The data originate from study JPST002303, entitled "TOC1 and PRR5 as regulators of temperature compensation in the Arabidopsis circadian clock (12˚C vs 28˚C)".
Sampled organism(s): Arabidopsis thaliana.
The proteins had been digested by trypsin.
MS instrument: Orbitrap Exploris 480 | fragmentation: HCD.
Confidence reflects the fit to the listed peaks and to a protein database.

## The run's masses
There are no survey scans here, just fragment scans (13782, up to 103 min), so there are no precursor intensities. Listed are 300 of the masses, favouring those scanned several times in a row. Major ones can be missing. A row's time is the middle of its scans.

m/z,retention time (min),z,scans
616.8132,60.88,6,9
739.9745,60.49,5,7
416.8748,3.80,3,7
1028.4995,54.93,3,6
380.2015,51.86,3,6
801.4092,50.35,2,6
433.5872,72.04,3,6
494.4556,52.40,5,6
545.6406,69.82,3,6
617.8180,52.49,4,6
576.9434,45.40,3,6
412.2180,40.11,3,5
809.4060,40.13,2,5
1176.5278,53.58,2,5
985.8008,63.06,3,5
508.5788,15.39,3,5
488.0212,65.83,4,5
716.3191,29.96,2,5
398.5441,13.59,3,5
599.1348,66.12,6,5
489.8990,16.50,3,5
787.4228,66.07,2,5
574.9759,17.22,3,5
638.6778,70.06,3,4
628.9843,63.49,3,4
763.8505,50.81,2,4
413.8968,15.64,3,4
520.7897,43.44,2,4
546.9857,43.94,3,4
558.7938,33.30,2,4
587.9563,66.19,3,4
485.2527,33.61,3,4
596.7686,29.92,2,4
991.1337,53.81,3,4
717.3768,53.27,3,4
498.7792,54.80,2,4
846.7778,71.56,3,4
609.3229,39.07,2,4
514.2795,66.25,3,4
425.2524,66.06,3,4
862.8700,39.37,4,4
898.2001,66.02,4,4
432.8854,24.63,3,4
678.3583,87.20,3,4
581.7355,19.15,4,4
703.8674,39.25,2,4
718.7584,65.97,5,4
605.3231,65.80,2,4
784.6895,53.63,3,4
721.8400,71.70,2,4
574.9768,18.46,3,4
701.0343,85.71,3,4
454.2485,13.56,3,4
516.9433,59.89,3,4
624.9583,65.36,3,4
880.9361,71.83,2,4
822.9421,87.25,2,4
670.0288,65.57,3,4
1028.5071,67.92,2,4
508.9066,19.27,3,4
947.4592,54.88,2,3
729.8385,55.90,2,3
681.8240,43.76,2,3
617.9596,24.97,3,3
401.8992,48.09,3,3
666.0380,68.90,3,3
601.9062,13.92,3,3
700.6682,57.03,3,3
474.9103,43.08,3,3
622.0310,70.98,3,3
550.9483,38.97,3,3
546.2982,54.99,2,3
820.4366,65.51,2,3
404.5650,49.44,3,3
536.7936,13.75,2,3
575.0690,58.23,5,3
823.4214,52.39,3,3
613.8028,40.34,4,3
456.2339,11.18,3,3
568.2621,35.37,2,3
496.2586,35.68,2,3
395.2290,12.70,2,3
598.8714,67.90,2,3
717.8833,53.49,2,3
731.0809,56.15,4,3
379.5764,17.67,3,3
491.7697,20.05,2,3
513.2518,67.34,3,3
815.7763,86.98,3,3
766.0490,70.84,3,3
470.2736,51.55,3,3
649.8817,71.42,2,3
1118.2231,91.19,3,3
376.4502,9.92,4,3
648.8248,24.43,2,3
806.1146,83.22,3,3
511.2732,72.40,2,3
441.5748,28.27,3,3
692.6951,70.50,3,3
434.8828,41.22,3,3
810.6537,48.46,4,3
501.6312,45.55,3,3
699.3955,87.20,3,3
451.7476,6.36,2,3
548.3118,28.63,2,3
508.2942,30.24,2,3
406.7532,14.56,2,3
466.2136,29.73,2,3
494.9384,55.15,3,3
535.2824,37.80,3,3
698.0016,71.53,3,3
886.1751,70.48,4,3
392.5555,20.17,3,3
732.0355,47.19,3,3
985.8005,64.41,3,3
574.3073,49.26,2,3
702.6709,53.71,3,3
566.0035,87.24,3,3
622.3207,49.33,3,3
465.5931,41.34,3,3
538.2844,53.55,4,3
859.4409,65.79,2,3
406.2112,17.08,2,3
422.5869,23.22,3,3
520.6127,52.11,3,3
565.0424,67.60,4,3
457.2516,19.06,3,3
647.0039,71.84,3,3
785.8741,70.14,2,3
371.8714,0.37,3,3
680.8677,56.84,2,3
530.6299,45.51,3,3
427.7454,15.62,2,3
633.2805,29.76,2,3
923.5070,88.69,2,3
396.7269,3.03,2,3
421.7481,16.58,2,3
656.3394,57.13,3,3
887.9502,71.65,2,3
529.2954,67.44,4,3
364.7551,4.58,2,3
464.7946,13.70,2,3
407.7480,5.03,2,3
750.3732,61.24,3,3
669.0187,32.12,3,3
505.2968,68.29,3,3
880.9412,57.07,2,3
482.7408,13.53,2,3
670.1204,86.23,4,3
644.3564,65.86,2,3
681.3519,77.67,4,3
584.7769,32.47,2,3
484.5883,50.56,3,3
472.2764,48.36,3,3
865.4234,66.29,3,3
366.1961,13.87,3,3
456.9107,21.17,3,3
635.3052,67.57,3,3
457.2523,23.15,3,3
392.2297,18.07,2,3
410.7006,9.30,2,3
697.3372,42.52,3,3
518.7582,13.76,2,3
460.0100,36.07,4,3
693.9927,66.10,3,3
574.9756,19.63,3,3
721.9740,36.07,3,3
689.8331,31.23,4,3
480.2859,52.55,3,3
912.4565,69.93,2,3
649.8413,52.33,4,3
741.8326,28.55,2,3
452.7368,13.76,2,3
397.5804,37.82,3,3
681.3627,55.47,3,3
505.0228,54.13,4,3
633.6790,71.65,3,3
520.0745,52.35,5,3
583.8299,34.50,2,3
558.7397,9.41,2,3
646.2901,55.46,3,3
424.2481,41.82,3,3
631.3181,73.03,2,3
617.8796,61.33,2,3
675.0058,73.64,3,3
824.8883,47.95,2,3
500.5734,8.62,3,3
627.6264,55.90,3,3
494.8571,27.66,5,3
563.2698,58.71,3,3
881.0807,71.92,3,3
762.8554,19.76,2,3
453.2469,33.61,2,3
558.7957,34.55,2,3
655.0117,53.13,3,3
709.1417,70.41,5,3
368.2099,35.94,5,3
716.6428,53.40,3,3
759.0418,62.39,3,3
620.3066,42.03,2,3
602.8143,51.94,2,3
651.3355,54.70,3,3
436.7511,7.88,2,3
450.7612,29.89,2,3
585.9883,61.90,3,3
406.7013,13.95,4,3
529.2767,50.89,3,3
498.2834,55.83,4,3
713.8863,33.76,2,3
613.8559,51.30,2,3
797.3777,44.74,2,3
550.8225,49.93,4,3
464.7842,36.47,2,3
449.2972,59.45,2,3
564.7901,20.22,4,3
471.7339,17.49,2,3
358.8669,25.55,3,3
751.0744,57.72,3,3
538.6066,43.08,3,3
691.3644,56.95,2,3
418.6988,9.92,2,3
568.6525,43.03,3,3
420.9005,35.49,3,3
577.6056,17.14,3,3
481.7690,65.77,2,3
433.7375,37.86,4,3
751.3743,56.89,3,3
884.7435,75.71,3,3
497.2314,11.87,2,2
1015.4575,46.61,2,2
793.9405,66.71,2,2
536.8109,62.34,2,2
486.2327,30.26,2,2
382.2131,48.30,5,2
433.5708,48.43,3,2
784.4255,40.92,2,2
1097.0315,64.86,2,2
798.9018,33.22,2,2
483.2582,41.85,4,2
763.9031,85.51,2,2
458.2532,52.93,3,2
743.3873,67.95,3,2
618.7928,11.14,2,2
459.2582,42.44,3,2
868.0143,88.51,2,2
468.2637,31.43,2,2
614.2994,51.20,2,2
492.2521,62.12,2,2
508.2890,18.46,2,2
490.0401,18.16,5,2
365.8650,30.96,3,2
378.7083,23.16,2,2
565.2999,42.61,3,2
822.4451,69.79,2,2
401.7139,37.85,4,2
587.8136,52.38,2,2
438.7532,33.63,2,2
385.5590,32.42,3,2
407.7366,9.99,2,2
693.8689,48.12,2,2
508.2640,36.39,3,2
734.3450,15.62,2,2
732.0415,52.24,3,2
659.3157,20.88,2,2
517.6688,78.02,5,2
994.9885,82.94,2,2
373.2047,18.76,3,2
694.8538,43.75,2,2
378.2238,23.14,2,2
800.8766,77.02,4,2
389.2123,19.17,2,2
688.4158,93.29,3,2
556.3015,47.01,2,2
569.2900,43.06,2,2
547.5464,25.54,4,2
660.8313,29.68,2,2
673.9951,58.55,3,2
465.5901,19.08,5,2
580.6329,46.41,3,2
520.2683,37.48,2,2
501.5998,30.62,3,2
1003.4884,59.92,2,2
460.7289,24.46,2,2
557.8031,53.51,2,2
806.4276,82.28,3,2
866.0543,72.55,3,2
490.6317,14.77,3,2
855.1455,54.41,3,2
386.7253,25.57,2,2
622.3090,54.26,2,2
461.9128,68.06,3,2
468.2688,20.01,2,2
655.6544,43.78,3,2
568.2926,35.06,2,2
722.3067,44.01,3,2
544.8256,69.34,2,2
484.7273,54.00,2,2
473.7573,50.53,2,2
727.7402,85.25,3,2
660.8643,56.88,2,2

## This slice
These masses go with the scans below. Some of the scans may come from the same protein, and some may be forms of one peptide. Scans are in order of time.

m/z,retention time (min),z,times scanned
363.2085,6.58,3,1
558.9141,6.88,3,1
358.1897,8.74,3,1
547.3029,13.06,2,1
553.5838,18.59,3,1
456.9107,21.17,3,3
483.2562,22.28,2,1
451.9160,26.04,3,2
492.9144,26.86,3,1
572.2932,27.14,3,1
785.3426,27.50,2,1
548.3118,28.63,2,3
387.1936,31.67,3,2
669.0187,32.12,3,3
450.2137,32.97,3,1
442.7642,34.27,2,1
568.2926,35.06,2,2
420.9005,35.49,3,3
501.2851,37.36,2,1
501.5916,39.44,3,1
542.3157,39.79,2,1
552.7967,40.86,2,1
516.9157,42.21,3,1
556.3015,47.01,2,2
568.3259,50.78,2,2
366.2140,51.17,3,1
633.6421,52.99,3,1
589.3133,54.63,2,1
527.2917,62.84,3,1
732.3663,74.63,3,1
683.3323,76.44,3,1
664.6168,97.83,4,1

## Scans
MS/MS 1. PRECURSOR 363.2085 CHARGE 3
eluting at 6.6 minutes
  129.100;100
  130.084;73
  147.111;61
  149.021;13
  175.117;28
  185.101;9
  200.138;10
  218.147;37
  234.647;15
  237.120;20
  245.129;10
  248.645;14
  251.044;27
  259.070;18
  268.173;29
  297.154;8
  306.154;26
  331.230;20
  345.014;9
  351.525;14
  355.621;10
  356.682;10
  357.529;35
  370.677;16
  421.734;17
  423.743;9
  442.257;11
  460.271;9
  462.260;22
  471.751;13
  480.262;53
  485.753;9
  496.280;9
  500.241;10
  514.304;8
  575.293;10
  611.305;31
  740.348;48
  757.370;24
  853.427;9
Peptide matches:
1. KRVEDELAK (0.99)
Protein: 14-3-3-like protein GF14 epsilon (GRF10, P48347)
Fragment annotation: y1 at 147.111, y2 at 218.147, y3 at 331.230, y4 at 460.271, y5 at 575.293, y8^2 at 480.262, b6 at 757.370, y1-H2O at 129.100, y1-NH3 at 130.084, y2-H2O at 200.138, y4-H2O at 442.257, y8-NH3^2 at 471.751, b2-NH3 at 268.173, b4-NH3 at 496.280, b4-NH3^2 at 248.645, b5-NH3 at 611.305, b5-NH3^2 at 306.154, b6-NH3 at 740.348, b6-NH3^2 at 370.677, b7-NH3 at 853.427, parent-NH3^3 at 357.529, internal-RVED at 500.241

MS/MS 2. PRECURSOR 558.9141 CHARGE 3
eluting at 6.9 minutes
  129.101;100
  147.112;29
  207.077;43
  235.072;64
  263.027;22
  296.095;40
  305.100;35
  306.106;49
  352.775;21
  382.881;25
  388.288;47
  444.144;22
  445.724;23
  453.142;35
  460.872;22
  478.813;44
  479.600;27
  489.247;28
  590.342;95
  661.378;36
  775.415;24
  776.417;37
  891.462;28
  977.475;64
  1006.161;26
Peptide matches:
1. M(+15.99)SAM(+15.99)SSASDNASDLKK (0.99)
Protein: ATP synthase gamma chain 1, chloroplastic (ATPC1, Q01908)
Fragment annotation: y1 at 147.112, y3 at 388.288, y5 at 590.342, y6 at 661.378, y7 at 775.415, y8^2 at 445.724, y9 at 977.475, y9^2 at 489.247, b2 at 235.072, b3 at 306.106, b4 at 453.142, y1-H2O at 129.101, a2 at 207.077

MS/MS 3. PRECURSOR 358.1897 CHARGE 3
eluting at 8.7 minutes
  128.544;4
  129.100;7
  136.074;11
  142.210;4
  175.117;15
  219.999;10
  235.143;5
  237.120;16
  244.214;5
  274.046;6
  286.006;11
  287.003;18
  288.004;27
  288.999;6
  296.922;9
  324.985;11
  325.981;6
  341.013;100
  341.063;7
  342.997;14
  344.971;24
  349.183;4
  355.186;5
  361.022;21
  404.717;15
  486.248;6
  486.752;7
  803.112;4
Peptide matches:
1. TYVNTYRR (0.99)
Protein: Small ribosomal subunit protein eS6z (RPS6A, O48549)
Fragment annotation: y1 at 175.117, y5^2 at 355.186, y6^2 at 404.717, y7^2 at 486.248, a2 at 237.120, imm Y at 136.074, y7^2 M+1 at 486.752

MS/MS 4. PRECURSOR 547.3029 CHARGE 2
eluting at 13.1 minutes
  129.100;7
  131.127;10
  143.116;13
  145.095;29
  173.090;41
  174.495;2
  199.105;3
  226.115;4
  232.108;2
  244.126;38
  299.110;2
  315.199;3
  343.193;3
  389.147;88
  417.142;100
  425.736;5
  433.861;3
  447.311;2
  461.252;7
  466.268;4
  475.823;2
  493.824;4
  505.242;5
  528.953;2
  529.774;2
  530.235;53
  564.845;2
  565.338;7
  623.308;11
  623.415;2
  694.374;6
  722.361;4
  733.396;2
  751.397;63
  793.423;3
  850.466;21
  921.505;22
Peptide matches:
1. TAAVGEVYRK (0.90)
Protein: Mitochondrial outer membrane protein porin 2 (VDAC2, Q9FJX3)
Fragment annotation: y3 at 466.268, y4 at 565.338, y5 at 694.374, y6 at 751.397, y7 at 850.466, y7^2 at 425.736, y8 at 921.505, y8^2 at 461.252, b2 at 173.090, b3 at 244.126, b4 at 343.193, y1-H2O at 129.100, b3-H2O at 226.115, a2 at 145.095, a4 at 315.199

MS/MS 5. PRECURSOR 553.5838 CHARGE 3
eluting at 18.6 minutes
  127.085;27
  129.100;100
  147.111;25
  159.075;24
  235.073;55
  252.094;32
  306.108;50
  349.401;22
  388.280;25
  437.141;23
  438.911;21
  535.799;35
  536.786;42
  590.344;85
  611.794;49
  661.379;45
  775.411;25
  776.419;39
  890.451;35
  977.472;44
Relative to scan 2, this peptide measures about 15.99 Da lighter. The peaks in common include that scan's b2, b3, y1, y3, y5, y6, y7 and y9. Moved by the same mass: that scan's b4 to 437.141.
Peptide matches:
1. M(+15.99)SAMSSASDNASDLKK (0.98)
Protein: ATP synthase gamma chain 1, chloroplastic (ATPC1, Q01908)
Fragment annotation: y1 at 147.111, y3 at 388.280, y5 at 590.344, y6 at 661.379, y7 at 775.411, y8 at 890.451, y9 at 977.472, y12^2 at 611.794, b2 at 235.073, b3 at 306.108, b4 at 437.141, y1-H2O at 129.100, internal-SA at 159.075

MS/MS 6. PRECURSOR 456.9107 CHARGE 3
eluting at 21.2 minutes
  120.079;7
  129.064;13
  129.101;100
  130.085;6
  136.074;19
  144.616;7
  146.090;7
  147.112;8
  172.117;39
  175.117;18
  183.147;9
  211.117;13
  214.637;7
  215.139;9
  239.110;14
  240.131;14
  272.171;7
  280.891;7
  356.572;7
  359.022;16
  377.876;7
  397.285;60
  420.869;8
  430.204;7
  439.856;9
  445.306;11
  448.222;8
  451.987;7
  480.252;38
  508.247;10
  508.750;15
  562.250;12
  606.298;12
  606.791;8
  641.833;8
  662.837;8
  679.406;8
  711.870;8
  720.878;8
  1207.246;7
Peptide matches: not identified

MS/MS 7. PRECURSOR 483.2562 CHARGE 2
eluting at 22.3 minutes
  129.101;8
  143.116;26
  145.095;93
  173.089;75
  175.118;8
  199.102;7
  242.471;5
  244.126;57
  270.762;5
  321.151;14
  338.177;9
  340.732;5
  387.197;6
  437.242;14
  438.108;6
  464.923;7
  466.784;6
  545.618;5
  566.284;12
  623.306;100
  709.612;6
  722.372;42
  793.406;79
Against scan 4, the neutral mass is about 128.09 Da lighter. The peaks in common include that scan's b2 and b3. Moved by the same mass: scan 4's y3 to 338.177 (y2 here), y4 to 437.242 (y3 here), y5 to 566.284 (y4 here), y6 to 623.306 (y5 here), y7 to 722.372 (y6 here).
Peptide matches:
1. TAAVGEVYR (0.99)
Protein: Mitochondrial outer membrane protein porin 2 (VDAC2, Q9FJX3)
Fragment annotation: y1 at 175.118, y2 at 338.177, y3 at 437.242, y4 at 566.284, y5 at 623.306, y6 at 722.372, y7 at 793.406, b2 at 173.089, b3 at 244.126, y2-NH3 at 321.151, a2 at 145.095

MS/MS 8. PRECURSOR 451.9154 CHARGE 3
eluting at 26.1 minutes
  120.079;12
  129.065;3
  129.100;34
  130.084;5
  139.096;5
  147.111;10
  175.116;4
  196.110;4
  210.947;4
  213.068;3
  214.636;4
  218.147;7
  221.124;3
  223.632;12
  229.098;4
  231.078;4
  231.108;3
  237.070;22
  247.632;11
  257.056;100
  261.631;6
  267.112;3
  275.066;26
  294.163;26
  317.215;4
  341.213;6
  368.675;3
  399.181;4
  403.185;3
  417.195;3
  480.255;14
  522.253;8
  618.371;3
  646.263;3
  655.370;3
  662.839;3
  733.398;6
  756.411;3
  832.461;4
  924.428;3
Peptide matches:
1. RHPMVDSTIVAK (0.99)
Protein: Adagio protein 2 (ADO2, Q8W420)
Fragment annotation: y1 at 147.111, y2 at 218.147, y3 at 317.215, y6 at 618.371, y7 at 733.398, y8 at 832.461, b2 at 294.163, b3^2 at 196.110, b4 at 522.253, b4^2 at 261.631, b6^2 at 368.675, b8 at 924.428, y1-H2O at 129.100, y1-NH3 at 130.084, b7-H2O^2 at 403.185, internal-DSTI at 417.195

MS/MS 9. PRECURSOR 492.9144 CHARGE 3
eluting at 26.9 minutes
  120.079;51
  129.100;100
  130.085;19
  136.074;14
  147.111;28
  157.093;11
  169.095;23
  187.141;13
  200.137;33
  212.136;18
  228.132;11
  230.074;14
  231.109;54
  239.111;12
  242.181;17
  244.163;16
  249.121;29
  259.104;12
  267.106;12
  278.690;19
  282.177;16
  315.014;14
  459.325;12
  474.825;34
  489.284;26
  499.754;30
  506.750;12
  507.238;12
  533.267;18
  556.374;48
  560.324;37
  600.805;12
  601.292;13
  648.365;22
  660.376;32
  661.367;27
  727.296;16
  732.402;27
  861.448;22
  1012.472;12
Peptide matches:
1. EFTTHEATAWRK (0.99)
Protein: Adagio protein 2 (ADO2, Q8W420)
Fragment annotation: y1 at 147.111, y3 at 489.284, y4 at 560.324, y5 at 661.367, y6 at 732.402, y7 at 861.448, y8^2 at 499.754, y10^2 at 600.805, y1-H2O at 129.100, y1-NH3 at 130.085, b2-H2O at 259.104, b6-H2O at 727.296, a2 at 249.121, imm F at 120.079

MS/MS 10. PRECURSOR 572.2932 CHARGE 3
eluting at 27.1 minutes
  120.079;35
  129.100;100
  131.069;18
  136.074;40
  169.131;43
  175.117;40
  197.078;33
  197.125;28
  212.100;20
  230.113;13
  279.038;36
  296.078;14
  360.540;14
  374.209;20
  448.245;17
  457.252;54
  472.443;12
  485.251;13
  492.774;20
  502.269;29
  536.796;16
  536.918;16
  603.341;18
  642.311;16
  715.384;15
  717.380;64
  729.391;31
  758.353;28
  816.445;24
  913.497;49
Peptide matches:
1. KLEEGSNVENLQAQR (0.90)
Protein: Protein MAEA homolog (MAEA, Q9M2V9)
Fragment annotation: y1 at 175.117, y3 at 374.209, y4 at 502.269, y6 at 729.391, b7 at 758.353
Probable second peptide in the scan: ASAPVNTVVER [z=2] - b3 at 230.113, y5 at 603.341, y6 at 717.380, y7 at 816.445, y8 at 913.497

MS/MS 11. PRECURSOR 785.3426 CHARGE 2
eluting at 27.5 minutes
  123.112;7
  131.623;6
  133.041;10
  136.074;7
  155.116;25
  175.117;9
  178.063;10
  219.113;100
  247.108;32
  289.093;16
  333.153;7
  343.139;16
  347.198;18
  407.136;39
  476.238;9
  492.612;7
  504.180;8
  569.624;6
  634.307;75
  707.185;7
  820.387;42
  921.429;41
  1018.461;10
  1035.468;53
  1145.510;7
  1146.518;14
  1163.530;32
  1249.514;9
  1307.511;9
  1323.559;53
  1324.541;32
Peptide matches:
1. M(+15.99)VC(+57.02)QNTWGTEATR (0.99)
Protein: Adagio protein 2 (ADO2, Q8W420)
Fragment annotation: y1 at 175.117, y3 at 347.198, y4 at 476.238, y6 at 634.307, y7 at 820.387, y8 at 921.429, y9 at 1035.468, y10 at 1163.530, y11 at 1323.559, b2 at 247.108, b3 at 407.136, y10-H2O at 1145.510, b3-CH4SO at 343.139, a2 at 219.113, internal-C(+57.02)Q at 289.093, internal-C(+57.02)QNT at 504.180, imm C(cam) at 133.041

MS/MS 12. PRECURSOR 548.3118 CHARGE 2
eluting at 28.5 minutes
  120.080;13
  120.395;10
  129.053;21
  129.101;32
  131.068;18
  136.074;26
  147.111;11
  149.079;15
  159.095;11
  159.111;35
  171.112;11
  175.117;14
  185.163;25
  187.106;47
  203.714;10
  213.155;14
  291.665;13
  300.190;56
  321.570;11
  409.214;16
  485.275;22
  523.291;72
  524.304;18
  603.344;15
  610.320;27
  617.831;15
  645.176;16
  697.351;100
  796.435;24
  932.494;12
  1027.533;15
Peptide matches:
1. SVLVSSPPPGR (0.99)
Protein: Adagio protein 2 (ADO2, Q8W420)
Fragment annotation: y1 at 175.117, y5 at 523.291, y6 at 610.320, y7 at 697.351, y8 at 796.435, b2 at 187.106, b3 at 300.190, y4-NH3 at 409.214, a2 at 159.111

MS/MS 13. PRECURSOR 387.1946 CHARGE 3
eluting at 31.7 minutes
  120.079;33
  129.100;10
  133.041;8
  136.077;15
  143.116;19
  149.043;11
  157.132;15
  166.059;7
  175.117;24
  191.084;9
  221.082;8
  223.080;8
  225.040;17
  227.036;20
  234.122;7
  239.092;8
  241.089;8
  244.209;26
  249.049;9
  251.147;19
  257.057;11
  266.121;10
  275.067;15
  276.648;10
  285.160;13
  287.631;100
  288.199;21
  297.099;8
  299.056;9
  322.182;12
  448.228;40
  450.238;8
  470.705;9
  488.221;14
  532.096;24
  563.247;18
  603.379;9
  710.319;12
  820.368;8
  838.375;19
Peptide matches:
1. ALHQFDC(+57.02)LR (0.99)
Protein: Asparagine synthetase [glutamine-hydrolyzing] 2 (ASN2, Q9LV77)
Fragment annotation: y1 at 175.117, y2 at 288.199, y3 at 448.228, y4 at 563.247, y5 at 710.319, y6 at 838.375, y7^2 at 488.221, b3 at 322.182, b4 at 450.238, y6-H2O at 820.368, a2 at 157.132, imm F at 120.079, imm C(cam) at 133.041

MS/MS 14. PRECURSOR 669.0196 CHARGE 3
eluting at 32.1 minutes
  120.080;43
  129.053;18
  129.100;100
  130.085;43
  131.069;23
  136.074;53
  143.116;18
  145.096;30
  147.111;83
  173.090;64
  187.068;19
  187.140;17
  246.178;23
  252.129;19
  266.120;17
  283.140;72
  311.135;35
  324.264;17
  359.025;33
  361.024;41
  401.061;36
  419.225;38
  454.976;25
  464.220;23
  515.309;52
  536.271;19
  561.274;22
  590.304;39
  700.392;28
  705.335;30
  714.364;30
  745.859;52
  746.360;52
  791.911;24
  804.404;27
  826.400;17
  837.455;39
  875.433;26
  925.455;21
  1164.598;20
Peptide matches:
1. YFLHQHTIQHGQPATVK (0.99)
Protein: Proteasome subunit beta type-6 (PBA1, Q8LD27)
Fragment annotation: y1 at 147.111, y2 at 246.178, y5 at 515.309, y7 at 700.392, y8 at 837.455, y8^2 at 419.225, b2 at 311.135, b4 at 561.274, b6 at 826.400, b7^2 at 464.220, b12^2 at 745.859, y1-H2O at 129.100, y1-NH3 at 130.085, y13-NH3^2 at 714.364, a2 at 283.140, internal-AT-CO at 145.096, internal-AT at 173.090, internal-HQ at 266.120, imm F at 120.080, imm Y at 136.074, b12^2 M+1 at 746.360

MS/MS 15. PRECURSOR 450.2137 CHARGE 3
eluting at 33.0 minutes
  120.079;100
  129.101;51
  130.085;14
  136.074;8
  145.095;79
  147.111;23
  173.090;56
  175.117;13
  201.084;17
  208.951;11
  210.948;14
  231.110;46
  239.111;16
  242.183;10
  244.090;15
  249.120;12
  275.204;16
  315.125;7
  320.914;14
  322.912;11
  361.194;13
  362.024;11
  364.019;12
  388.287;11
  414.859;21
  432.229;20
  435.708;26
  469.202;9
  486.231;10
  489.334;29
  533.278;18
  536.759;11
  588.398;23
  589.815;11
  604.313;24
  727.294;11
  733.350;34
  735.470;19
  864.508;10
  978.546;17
Compared with scan 9, the neutral mass is about 128.10 Da lighter. Shifted by that mass, divided by the ion's charge: scan 9's y4 to 432.229 (y3 here), y5 to 533.278 (y4 here), y6 to 604.313 (y5 here), y7 to 733.350 (y6 here), y8^2 to 435.708 (y7^2 here).
Peptide matches:
1. EFTTHEATAWR (0.99)
Protein: Adagio protein 2 (ADO2, Q8W420)
Fragment annotation: y1 at 175.117, y2 at 361.194, y3 at 432.229, y4 at 533.278, y5 at 604.313, y6 at 733.350, y7^2 at 435.708, y8^2 at 486.231, y9^2 at 536.759, b6-H2O at 727.294, a2 at 249.120, internal-TTHE at 469.202, imm F at 120.079

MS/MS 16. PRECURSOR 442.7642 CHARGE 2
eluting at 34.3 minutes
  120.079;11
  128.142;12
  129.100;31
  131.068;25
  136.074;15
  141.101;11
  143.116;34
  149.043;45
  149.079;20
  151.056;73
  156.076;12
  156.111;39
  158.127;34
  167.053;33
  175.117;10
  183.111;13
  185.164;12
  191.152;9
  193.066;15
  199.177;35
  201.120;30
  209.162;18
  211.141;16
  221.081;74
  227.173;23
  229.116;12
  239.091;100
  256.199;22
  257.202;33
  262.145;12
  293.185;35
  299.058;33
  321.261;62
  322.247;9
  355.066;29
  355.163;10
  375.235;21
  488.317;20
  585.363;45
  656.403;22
Peptide matches:
1. EVAPLISR (0.50)
2. EVAPLLSR (0.50)
Mass alone cannot separate the I and L versions.
Protein: At5g13560 (At5g13560, Q8GY46)
Fragment annotation (first sequence): y1 at 175.117, y2 at 262.145, y3 at 375.235, y4 at 488.317, y5 at 585.363, y5^2 at 293.185, y6 at 656.403, b2 at 229.116, a2 at 201.120

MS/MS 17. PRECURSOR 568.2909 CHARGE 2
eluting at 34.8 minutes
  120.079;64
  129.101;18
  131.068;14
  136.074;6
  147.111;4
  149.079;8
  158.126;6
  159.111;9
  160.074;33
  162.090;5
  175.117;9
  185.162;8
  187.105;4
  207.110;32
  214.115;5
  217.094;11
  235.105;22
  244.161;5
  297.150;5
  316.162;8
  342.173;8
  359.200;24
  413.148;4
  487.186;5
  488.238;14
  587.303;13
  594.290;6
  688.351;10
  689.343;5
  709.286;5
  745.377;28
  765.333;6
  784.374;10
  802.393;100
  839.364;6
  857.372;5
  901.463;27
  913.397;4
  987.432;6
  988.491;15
Peptide matches:
1. FSVGGTVEPSR (0.99)
Protein: Adagio protein 2 (ADO2, Q8W420)
Fragment annotation: y1 at 175.117, y3 at 359.200, y4 at 488.238, y5 at 587.303, y6 at 688.351, y7 at 745.377, y8 at 802.393, y9 at 901.463, y10 at 988.491, b2 at 235.105, y3-NH3 at 342.173, y8-H2O at 784.374, b2-H2O at 217.094, b3-H2O at 316.162, a2 at 207.110, internal-SV-CO at 159.111, internal-SV at 187.105, internal-VGG at 214.115, imm F at 120.079

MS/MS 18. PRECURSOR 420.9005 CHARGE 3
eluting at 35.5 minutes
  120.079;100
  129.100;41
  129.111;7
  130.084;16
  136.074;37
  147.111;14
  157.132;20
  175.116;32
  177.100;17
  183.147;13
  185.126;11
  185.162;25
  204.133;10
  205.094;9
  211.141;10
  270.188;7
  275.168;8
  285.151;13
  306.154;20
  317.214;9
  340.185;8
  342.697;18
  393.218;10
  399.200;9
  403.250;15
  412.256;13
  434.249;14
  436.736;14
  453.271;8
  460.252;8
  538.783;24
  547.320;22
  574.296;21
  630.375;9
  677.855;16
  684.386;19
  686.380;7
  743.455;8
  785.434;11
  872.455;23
Peptide matches:
1. IAGFSTHLMKR (0.99)
Protein: Small ribosomal subunit protein eS17z (RPS17A, P49205) (or a close relative)
Fragment annotation: y1 at 175.116, y3 at 434.249, y5 at 684.386, y5^2 at 342.697, y6 at 785.434, y6^2 at 393.218, y7^2 at 436.736, y9^2 at 538.783, y10^2 at 574.296, b2 at 185.126, a2 at 157.132, internal-GF-CO at 177.100, internal-GF at 205.094, imm F at 120.079, imm R at 129.111

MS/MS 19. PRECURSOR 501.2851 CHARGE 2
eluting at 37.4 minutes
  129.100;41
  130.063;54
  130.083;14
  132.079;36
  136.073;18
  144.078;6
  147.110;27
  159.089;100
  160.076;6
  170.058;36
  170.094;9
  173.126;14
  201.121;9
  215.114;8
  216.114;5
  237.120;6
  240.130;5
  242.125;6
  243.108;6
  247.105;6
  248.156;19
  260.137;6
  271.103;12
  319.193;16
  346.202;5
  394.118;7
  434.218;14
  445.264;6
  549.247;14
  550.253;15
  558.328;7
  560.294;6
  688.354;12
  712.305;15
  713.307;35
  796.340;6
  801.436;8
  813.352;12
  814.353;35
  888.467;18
Peptide matches:
1. ISLQDVAQK (0.90)
Protein: 26S proteasome non-ATPase regulatory subunit 3 homolog B (RPN3B, Q9LQR8)
Fragment annotation: y1 at 147.110, y3 at 346.202, y5 at 560.294, y6 at 688.354, y7 at 801.436, y8 at 888.467, b2 at 201.121, y1-H2O at 129.100, y1-NH3 at 130.083, a2 at 173.126

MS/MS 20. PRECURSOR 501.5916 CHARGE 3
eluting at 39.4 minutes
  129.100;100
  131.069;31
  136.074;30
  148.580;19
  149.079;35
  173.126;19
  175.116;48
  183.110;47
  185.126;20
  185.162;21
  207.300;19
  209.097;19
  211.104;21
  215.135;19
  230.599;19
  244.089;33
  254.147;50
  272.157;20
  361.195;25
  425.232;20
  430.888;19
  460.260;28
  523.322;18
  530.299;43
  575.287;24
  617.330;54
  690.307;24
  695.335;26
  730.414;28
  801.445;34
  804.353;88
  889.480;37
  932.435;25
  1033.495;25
Peptide matches:
1. LNELTKNDDVWR (0.99)
Protein: Adagio protein 2 (ADO2, Q8W420)
Fragment annotation: y1 at 175.116, y2 at 361.195, y3 at 460.260, y4 at 575.287, y5 at 690.307, y6 at 804.353, y7 at 932.435, y8 at 1033.495, y11^2 at 695.335, b2-NH3 at 211.104

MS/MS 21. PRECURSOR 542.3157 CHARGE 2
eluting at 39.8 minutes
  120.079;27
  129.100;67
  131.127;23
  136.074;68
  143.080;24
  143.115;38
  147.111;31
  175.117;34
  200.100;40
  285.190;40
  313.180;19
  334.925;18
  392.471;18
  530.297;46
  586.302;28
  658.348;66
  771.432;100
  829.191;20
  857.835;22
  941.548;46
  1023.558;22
Peptide matches:
1. AAGILQLQNR (0.99)
Protein: Kinesin-like protein KIN-13B (KIN13B, Q940Y8)
Fragment annotation: y1 at 175.117, y4 at 530.297, y5 at 658.348, y6 at 771.432, y8 at 941.548, b2 at 143.080, b3 at 200.100, b4 at 313.180, a4 at 285.190

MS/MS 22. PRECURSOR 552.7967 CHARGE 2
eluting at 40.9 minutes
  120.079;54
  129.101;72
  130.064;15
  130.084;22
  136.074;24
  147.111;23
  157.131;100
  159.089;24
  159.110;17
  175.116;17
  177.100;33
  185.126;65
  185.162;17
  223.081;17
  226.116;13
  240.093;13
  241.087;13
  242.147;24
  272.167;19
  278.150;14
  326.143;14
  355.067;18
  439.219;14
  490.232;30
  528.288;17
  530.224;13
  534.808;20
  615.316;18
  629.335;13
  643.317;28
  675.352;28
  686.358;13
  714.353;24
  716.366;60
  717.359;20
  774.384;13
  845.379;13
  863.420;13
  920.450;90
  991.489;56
Compared with scan 18, this peptide measures about 156.10 Da lighter. The peaks in common include that scan's b2. Shifted by that mass: that scan's y3 to 278.150 (y2 here), y5 to 528.288 (y4 here), y6 to 629.335 (y5 here).
Peptide matches:
1. IAGFSTHLMK (0.99)
Protein: Small ribosomal subunit protein eS17z (RPS17A, P49205) (or a close relative)
Fragment annotation: y1 at 147.111, y2 at 278.150, y4 at 528.288, y5 at 629.335, y6 at 716.366, y8 at 920.450, y9 at 991.489, b2 at 185.126, b3 at 242.147, b7 at 714.353, y1-H2O at 129.101, y1-NH3 at 130.084, a2 at 157.131, internal-STH at 326.143, imm F at 120.079

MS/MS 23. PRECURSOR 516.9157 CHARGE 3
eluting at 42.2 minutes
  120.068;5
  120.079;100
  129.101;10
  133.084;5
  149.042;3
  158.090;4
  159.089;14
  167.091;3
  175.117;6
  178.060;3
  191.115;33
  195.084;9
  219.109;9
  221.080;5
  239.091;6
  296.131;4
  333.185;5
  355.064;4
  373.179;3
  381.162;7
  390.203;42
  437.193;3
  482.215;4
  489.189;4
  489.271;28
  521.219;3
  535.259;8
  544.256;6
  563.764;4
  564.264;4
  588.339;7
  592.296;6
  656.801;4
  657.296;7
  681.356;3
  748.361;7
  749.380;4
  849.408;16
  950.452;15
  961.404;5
Peptide matches:
1. FAWGHTTC(+57.02)VVGGTR (0.99)
Protein: Adagio protein 2 (ADO2, Q8W420)
Fragment annotation: y1 at 175.117, y3 at 333.185, y4 at 390.203, y5 at 489.271, y6 at 588.339, y7 at 748.361, y8 at 849.408, y9 at 950.452, y10^2 at 544.256, b2 at 219.109, y1-NH3 at 158.090, y4-NH3 at 373.179, y10-H2O^2 at 535.259, y11-H2O^2 at 563.764, y11-NH3^2 at 564.264, y12-H2O^2 at 656.801, y12-NH3^2 at 657.296, a2 at 191.115, internal-GH-CO at 167.091, internal-GH at 195.084, internal-GHT at 296.131, internal-WGH at 381.162, imm F at 120.079, imm W at 159.089

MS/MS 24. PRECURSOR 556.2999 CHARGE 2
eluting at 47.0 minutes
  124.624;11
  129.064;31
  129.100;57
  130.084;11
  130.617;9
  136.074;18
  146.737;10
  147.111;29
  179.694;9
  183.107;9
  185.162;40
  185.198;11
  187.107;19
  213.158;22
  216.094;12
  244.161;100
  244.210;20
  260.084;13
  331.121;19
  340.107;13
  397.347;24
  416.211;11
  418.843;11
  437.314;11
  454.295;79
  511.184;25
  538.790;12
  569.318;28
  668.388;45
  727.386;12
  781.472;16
Peptide matches:
1. AGSDLVDPLPK (0.90)
Protein: Asparagine synthetase [glutamine-hydrolyzing] 2 (ASN2, Q9LV77)
Fragment annotation: y1 at 147.111, y2 at 244.161, y4 at 454.295, y5 at 569.318, y6 at 668.388, y7 at 781.472, b2 at 129.064, b3 at 216.094, b4 at 331.121, y1-H2O at 129.100, y1-NH3 at 130.084, internal-LV-CO at 185.162, internal-LV at 213.158, internal-GSD at 260.084

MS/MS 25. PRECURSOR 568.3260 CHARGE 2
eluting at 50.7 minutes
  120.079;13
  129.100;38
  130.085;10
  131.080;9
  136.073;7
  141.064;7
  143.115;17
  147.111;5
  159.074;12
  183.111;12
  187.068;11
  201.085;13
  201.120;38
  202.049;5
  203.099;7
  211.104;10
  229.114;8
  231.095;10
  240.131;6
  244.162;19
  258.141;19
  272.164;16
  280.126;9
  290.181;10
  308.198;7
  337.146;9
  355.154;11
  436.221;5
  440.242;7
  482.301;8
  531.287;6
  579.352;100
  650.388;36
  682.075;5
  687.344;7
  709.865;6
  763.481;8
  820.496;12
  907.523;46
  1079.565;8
Peptide matches:
1. EVSGLAPPIPR (0.99)
Protein: Adagio protein 2 (ADO2, Q8W420)
Fragment annotation: y2 at 272.164, y4 at 482.301, y5 at 579.352, y5^2 at 290.181, y6 at 650.388, y7 at 763.481, y8 at 820.496, y9 at 907.523, b2 at 229.114, b2-H2O at 211.104, b4-H2O at 355.154, a2 at 201.120, internal-SGL-H2O at 240.131, internal-SGL at 258.141

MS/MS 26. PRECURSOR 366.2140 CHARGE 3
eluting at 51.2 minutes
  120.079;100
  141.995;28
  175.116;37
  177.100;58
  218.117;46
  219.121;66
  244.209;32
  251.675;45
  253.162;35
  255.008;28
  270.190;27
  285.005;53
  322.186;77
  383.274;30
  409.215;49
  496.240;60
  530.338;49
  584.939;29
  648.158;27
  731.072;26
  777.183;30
Peptide matches:
1. LRLFASSFR (0.90)
2. IRLFASSFR (0.05)
Mass alone cannot separate the I and L versions.
Protein: Large ribosomal subunit protein bL20c (rpl20, P56794)
Fragment annotation (first sequence): y1 at 175.116, y2 at 322.186, y3 at 409.215, y4 at 496.240, b2 at 270.190, b3 at 383.274, b4 at 530.338, b2-NH3 at 253.162, imm F at 120.079

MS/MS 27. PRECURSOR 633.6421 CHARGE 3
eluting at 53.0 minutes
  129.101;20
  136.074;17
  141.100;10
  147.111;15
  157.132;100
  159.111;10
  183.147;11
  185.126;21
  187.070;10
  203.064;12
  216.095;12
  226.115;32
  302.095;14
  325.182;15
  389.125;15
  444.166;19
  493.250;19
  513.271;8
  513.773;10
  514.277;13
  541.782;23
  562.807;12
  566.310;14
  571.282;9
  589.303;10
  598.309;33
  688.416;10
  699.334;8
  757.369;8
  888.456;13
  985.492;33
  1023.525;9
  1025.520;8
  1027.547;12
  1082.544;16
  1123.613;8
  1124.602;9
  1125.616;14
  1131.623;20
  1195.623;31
Peptide matches:
1. AISDEGMPIYQRPFM(+15.99)K (0.90)
Protein: Chaperone protein dnaJ 2 (ATJ2, P42825) (or a close relative)
Fragment annotation: y1 at 147.111, y7 at 985.492, y7^2 at 493.250, y9 at 1195.623, y9^2 at 598.309, b2 at 185.126, y1-H2O at 129.101, y9-CH4SO at 1131.623, y9-CH4SO^2 at 566.310, a2 at 157.132, internal-DEG at 302.095, internal-SDEG at 389.125, imm Y at 136.074

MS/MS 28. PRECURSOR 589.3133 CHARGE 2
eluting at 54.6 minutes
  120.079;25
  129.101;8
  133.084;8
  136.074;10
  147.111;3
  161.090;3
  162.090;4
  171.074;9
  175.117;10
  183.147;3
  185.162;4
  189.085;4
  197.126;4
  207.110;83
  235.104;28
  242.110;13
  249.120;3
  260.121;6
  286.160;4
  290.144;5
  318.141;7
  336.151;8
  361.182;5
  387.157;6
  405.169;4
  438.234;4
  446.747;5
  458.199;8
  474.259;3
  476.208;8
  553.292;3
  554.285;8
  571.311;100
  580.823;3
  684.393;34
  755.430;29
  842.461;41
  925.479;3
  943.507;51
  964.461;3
Peptide matches:
1. SFTSALPIGER (0.99)
Protein: Adagio protein 2 (ADO2, Q8W420)
Fragment annotation: y1 at 175.117, y3 at 361.182, y4 at 474.259, y5 at 571.311, y5^2 at 286.160, y6 at 684.393, y7 at 755.430, y8 at 842.461, y9 at 943.507, b2 at 235.104, b3 at 336.151, y5-NH3 at 554.285, b3-H2O at 318.141, b4-H2O at 405.169, b5-H2O at 476.208, a2 at 207.110, internal-TS-CO at 161.090, internal-TS-H2O at 171.074, internal-TS at 189.085, internal-TSA-H2O at 242.110, internal-FT at 249.120, internal-TSA at 260.121, imm F at 120.079

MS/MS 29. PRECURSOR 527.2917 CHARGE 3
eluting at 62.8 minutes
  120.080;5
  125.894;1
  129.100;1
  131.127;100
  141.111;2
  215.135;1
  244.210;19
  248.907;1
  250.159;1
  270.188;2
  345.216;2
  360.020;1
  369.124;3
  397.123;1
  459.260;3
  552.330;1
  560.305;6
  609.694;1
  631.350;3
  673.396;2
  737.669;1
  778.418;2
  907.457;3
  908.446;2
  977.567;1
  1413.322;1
Peptide matches:
1. TLRPYFELTNAVR (0.90)
Protein: 26S proteasome non-ATPase regulatory subunit 3 homolog B (RPN3B, Q9LQR8)
Fragment annotation: y3 at 345.216, y4 at 459.260, y5 at 560.305, y6 at 673.396, b2 at 215.135, b5 at 631.350, b6 at 778.418, b7 at 907.457, imm F at 120.080

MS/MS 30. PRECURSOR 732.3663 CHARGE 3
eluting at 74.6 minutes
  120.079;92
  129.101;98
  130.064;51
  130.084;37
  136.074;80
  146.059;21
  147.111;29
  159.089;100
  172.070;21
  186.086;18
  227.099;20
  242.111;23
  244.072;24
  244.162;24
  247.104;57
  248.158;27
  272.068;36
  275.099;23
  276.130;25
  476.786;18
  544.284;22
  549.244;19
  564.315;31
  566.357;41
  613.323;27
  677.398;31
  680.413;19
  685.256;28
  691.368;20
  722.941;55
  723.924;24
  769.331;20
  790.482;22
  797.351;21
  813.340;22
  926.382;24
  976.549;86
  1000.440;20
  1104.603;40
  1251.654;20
Peptide matches:
1. QC(+57.02)LENGIEFQGELLNFRK (0.90)
Protein: Adagio protein 2 (ADO2, Q8W420)
Fragment annotation: y1 at 147.111, y4 at 564.315, y5 at 677.398, y6 at 790.482, y8 at 976.549, y9 at 1104.603, y10 at 1251.654, y1-H2O at 129.101, y1-NH3 at 130.084, y9-NH3^2 at 544.284, b2-NH3 at 272.068, b6-NH3 at 685.256, b7-H2O at 797.351, b8-H2O at 926.382, imm F at 120.079

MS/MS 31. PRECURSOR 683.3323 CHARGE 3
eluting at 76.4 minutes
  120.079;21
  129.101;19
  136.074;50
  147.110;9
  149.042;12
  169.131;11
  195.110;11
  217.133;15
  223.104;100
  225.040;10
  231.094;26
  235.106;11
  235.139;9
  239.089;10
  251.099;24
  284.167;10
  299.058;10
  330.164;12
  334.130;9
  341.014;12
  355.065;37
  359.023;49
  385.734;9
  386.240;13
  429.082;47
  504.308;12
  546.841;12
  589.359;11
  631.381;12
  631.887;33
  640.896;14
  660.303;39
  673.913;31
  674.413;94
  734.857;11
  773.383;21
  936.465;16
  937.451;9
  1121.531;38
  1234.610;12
Peptide matches:
1. SYTEVYALGQYISMSAHK (0.90)
Protein: Large ribosomal subunit protein uL22c (rpl22, P56795)
Fragment annotation: y1 at 147.110, y2 at 284.167, y6 at 660.303, y7 at 773.383, y8 at 936.465, y10 at 1121.531, y11 at 1234.610, y13^2 at 734.857, b2 at 251.099, y1-H2O at 129.101, b3-H2O at 334.130, a2 at 223.104, internal-TEV at 330.164, imm Y at 136.074

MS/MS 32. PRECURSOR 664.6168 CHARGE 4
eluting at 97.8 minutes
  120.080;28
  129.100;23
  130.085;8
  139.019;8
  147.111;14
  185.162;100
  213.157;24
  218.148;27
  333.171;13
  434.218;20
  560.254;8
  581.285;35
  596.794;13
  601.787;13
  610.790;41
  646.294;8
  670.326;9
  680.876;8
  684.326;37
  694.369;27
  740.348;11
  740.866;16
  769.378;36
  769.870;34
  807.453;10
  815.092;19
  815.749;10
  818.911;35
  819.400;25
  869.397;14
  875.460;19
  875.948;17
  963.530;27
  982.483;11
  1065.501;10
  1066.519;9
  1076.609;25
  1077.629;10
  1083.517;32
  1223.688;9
Peptide matches:
1. LVPIREEDEITHFIGVLLFTDAK (0.99)
Protein: Adagio protein 2 (ADO2, Q8W420)
Fragment annotation: y1 at 147.111, y2 at 218.148, y3 at 333.171, y4 at 434.218, y5 at 581.285, y6 at 694.369, y7 at 807.453, y9 at 963.530, y10 at 1076.609, y11 at 1223.688, y12^2 at 680.876, y21^3 at 815.092, b2 at 213.157, b15^2 at 875.460, y1-H2O at 129.100, y1-NH3 at 130.085, a2 at 185.162, internal-PIREED at 740.348, imm F at 120.080

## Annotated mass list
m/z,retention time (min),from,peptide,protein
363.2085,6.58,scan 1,KRVEDELAK,GRF10
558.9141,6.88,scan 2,M(+15.99)SAM(+15.99)SSASDNASDLKK,ATPC1
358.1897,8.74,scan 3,TYVNTYRR,RPS6A
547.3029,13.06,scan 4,TAAVGEVYRK,VDAC2
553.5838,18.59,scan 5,M(+15.99)SAMSSASDNASDLKK,ATPC1
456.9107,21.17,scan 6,unassigned,-
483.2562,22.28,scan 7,TAAVGEVYR,VDAC2
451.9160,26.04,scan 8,RHPMVDSTIVAK,ADO2
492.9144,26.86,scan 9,EFTTHEATAWRK,ADO2
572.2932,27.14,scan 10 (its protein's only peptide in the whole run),KLEEGSNVENLQAQR,MAEA (rests on one peptide)
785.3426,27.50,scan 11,M(+15.99)VC(+57.02)QNTWGTEATR,ADO2
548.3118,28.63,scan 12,SVLVSSPPPGR,ADO2
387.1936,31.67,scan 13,ALHQFDC(+57.02)LR,ASN2
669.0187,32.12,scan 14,YFLHQHTIQHGQPATVK,PBA1
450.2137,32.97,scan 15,EFTTHEATAWR,ADO2
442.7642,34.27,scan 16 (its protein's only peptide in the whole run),EVAPLISR (I or L uncertain),At5g13560 (Q8GY46) (rests on one peptide)
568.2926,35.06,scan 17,FSVGGTVEPSR,ADO2
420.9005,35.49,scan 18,IAGFSTHLMKR,RPS17A (or a close relative)
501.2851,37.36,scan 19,ISLQDVAQK,RPN3B
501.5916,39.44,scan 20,LNELTKNDDVWR,ADO2
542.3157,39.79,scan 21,AAGILQLQNR,KIN13B
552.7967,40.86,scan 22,IAGFSTHLMK,RPS17A (or a close relative)
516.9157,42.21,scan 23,FAWGHTTC(+57.02)VVGGTR,ADO2
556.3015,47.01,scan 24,AGSDLVDPLPK,ASN2
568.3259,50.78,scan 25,EVSGLAPPIPR,ADO2
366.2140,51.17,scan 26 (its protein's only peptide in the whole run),LRLFASSFR,rpl20 (rests on one peptide)
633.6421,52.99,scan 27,AISDEGMPIYQRPFM(+15.99)K,ATJ2 (or a close relative)
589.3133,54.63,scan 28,SFTSALPIGER,ADO2
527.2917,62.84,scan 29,TLRPYFELTNAVR,RPN3B
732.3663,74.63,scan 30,QC(+57.02)LENGIEFQGELLNFRK,ADO2
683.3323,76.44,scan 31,SYTEVYALGQYISMSAHK,rpl22
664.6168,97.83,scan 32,LVPIREEDEITHFIGVLLFTDAK,ADO2

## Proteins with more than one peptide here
- Scans 4 and 7: 2 peptides of Mitochondrial outer membrane protein porin 2 (VDAC2, Q9FJX3). These scans cover residues 196-205 of its 276 residues.
- Scans 8, 9, 11, 12, 15, 17, 20, 23, 25, 28, 30 and 32: 12 peptides of Adagio protein 2 (ADO2, Q8W420). These scans cover residues 95-106, 109-126, 137-159, 179-189, 229-253, 272-294, 336-346, 388-398 and 568-581 of its 611 residues.
- Scans 13 and 24: 2 peptides of Asparagine synthetase [glutamine-hydrolyzing] 2 (ASN2, Q9LV77). These scans cover residues 374-382 and 565-575 of its 578 residues.
- Scans 18 and 22: 2 peptides of Small ribosomal subunit protein eS17z (RPS17A, P49205). These scans cover residues 50-60 of its 141 residues. Each could also come from a close relative.
- Scans 19 and 29: 2 peptides of 26S proteasome non-ATPase regulatory subunit 3 homolog B (RPN3B, Q9LQR8). These scans cover residues 308-320 and 369-377 of its 487 residues.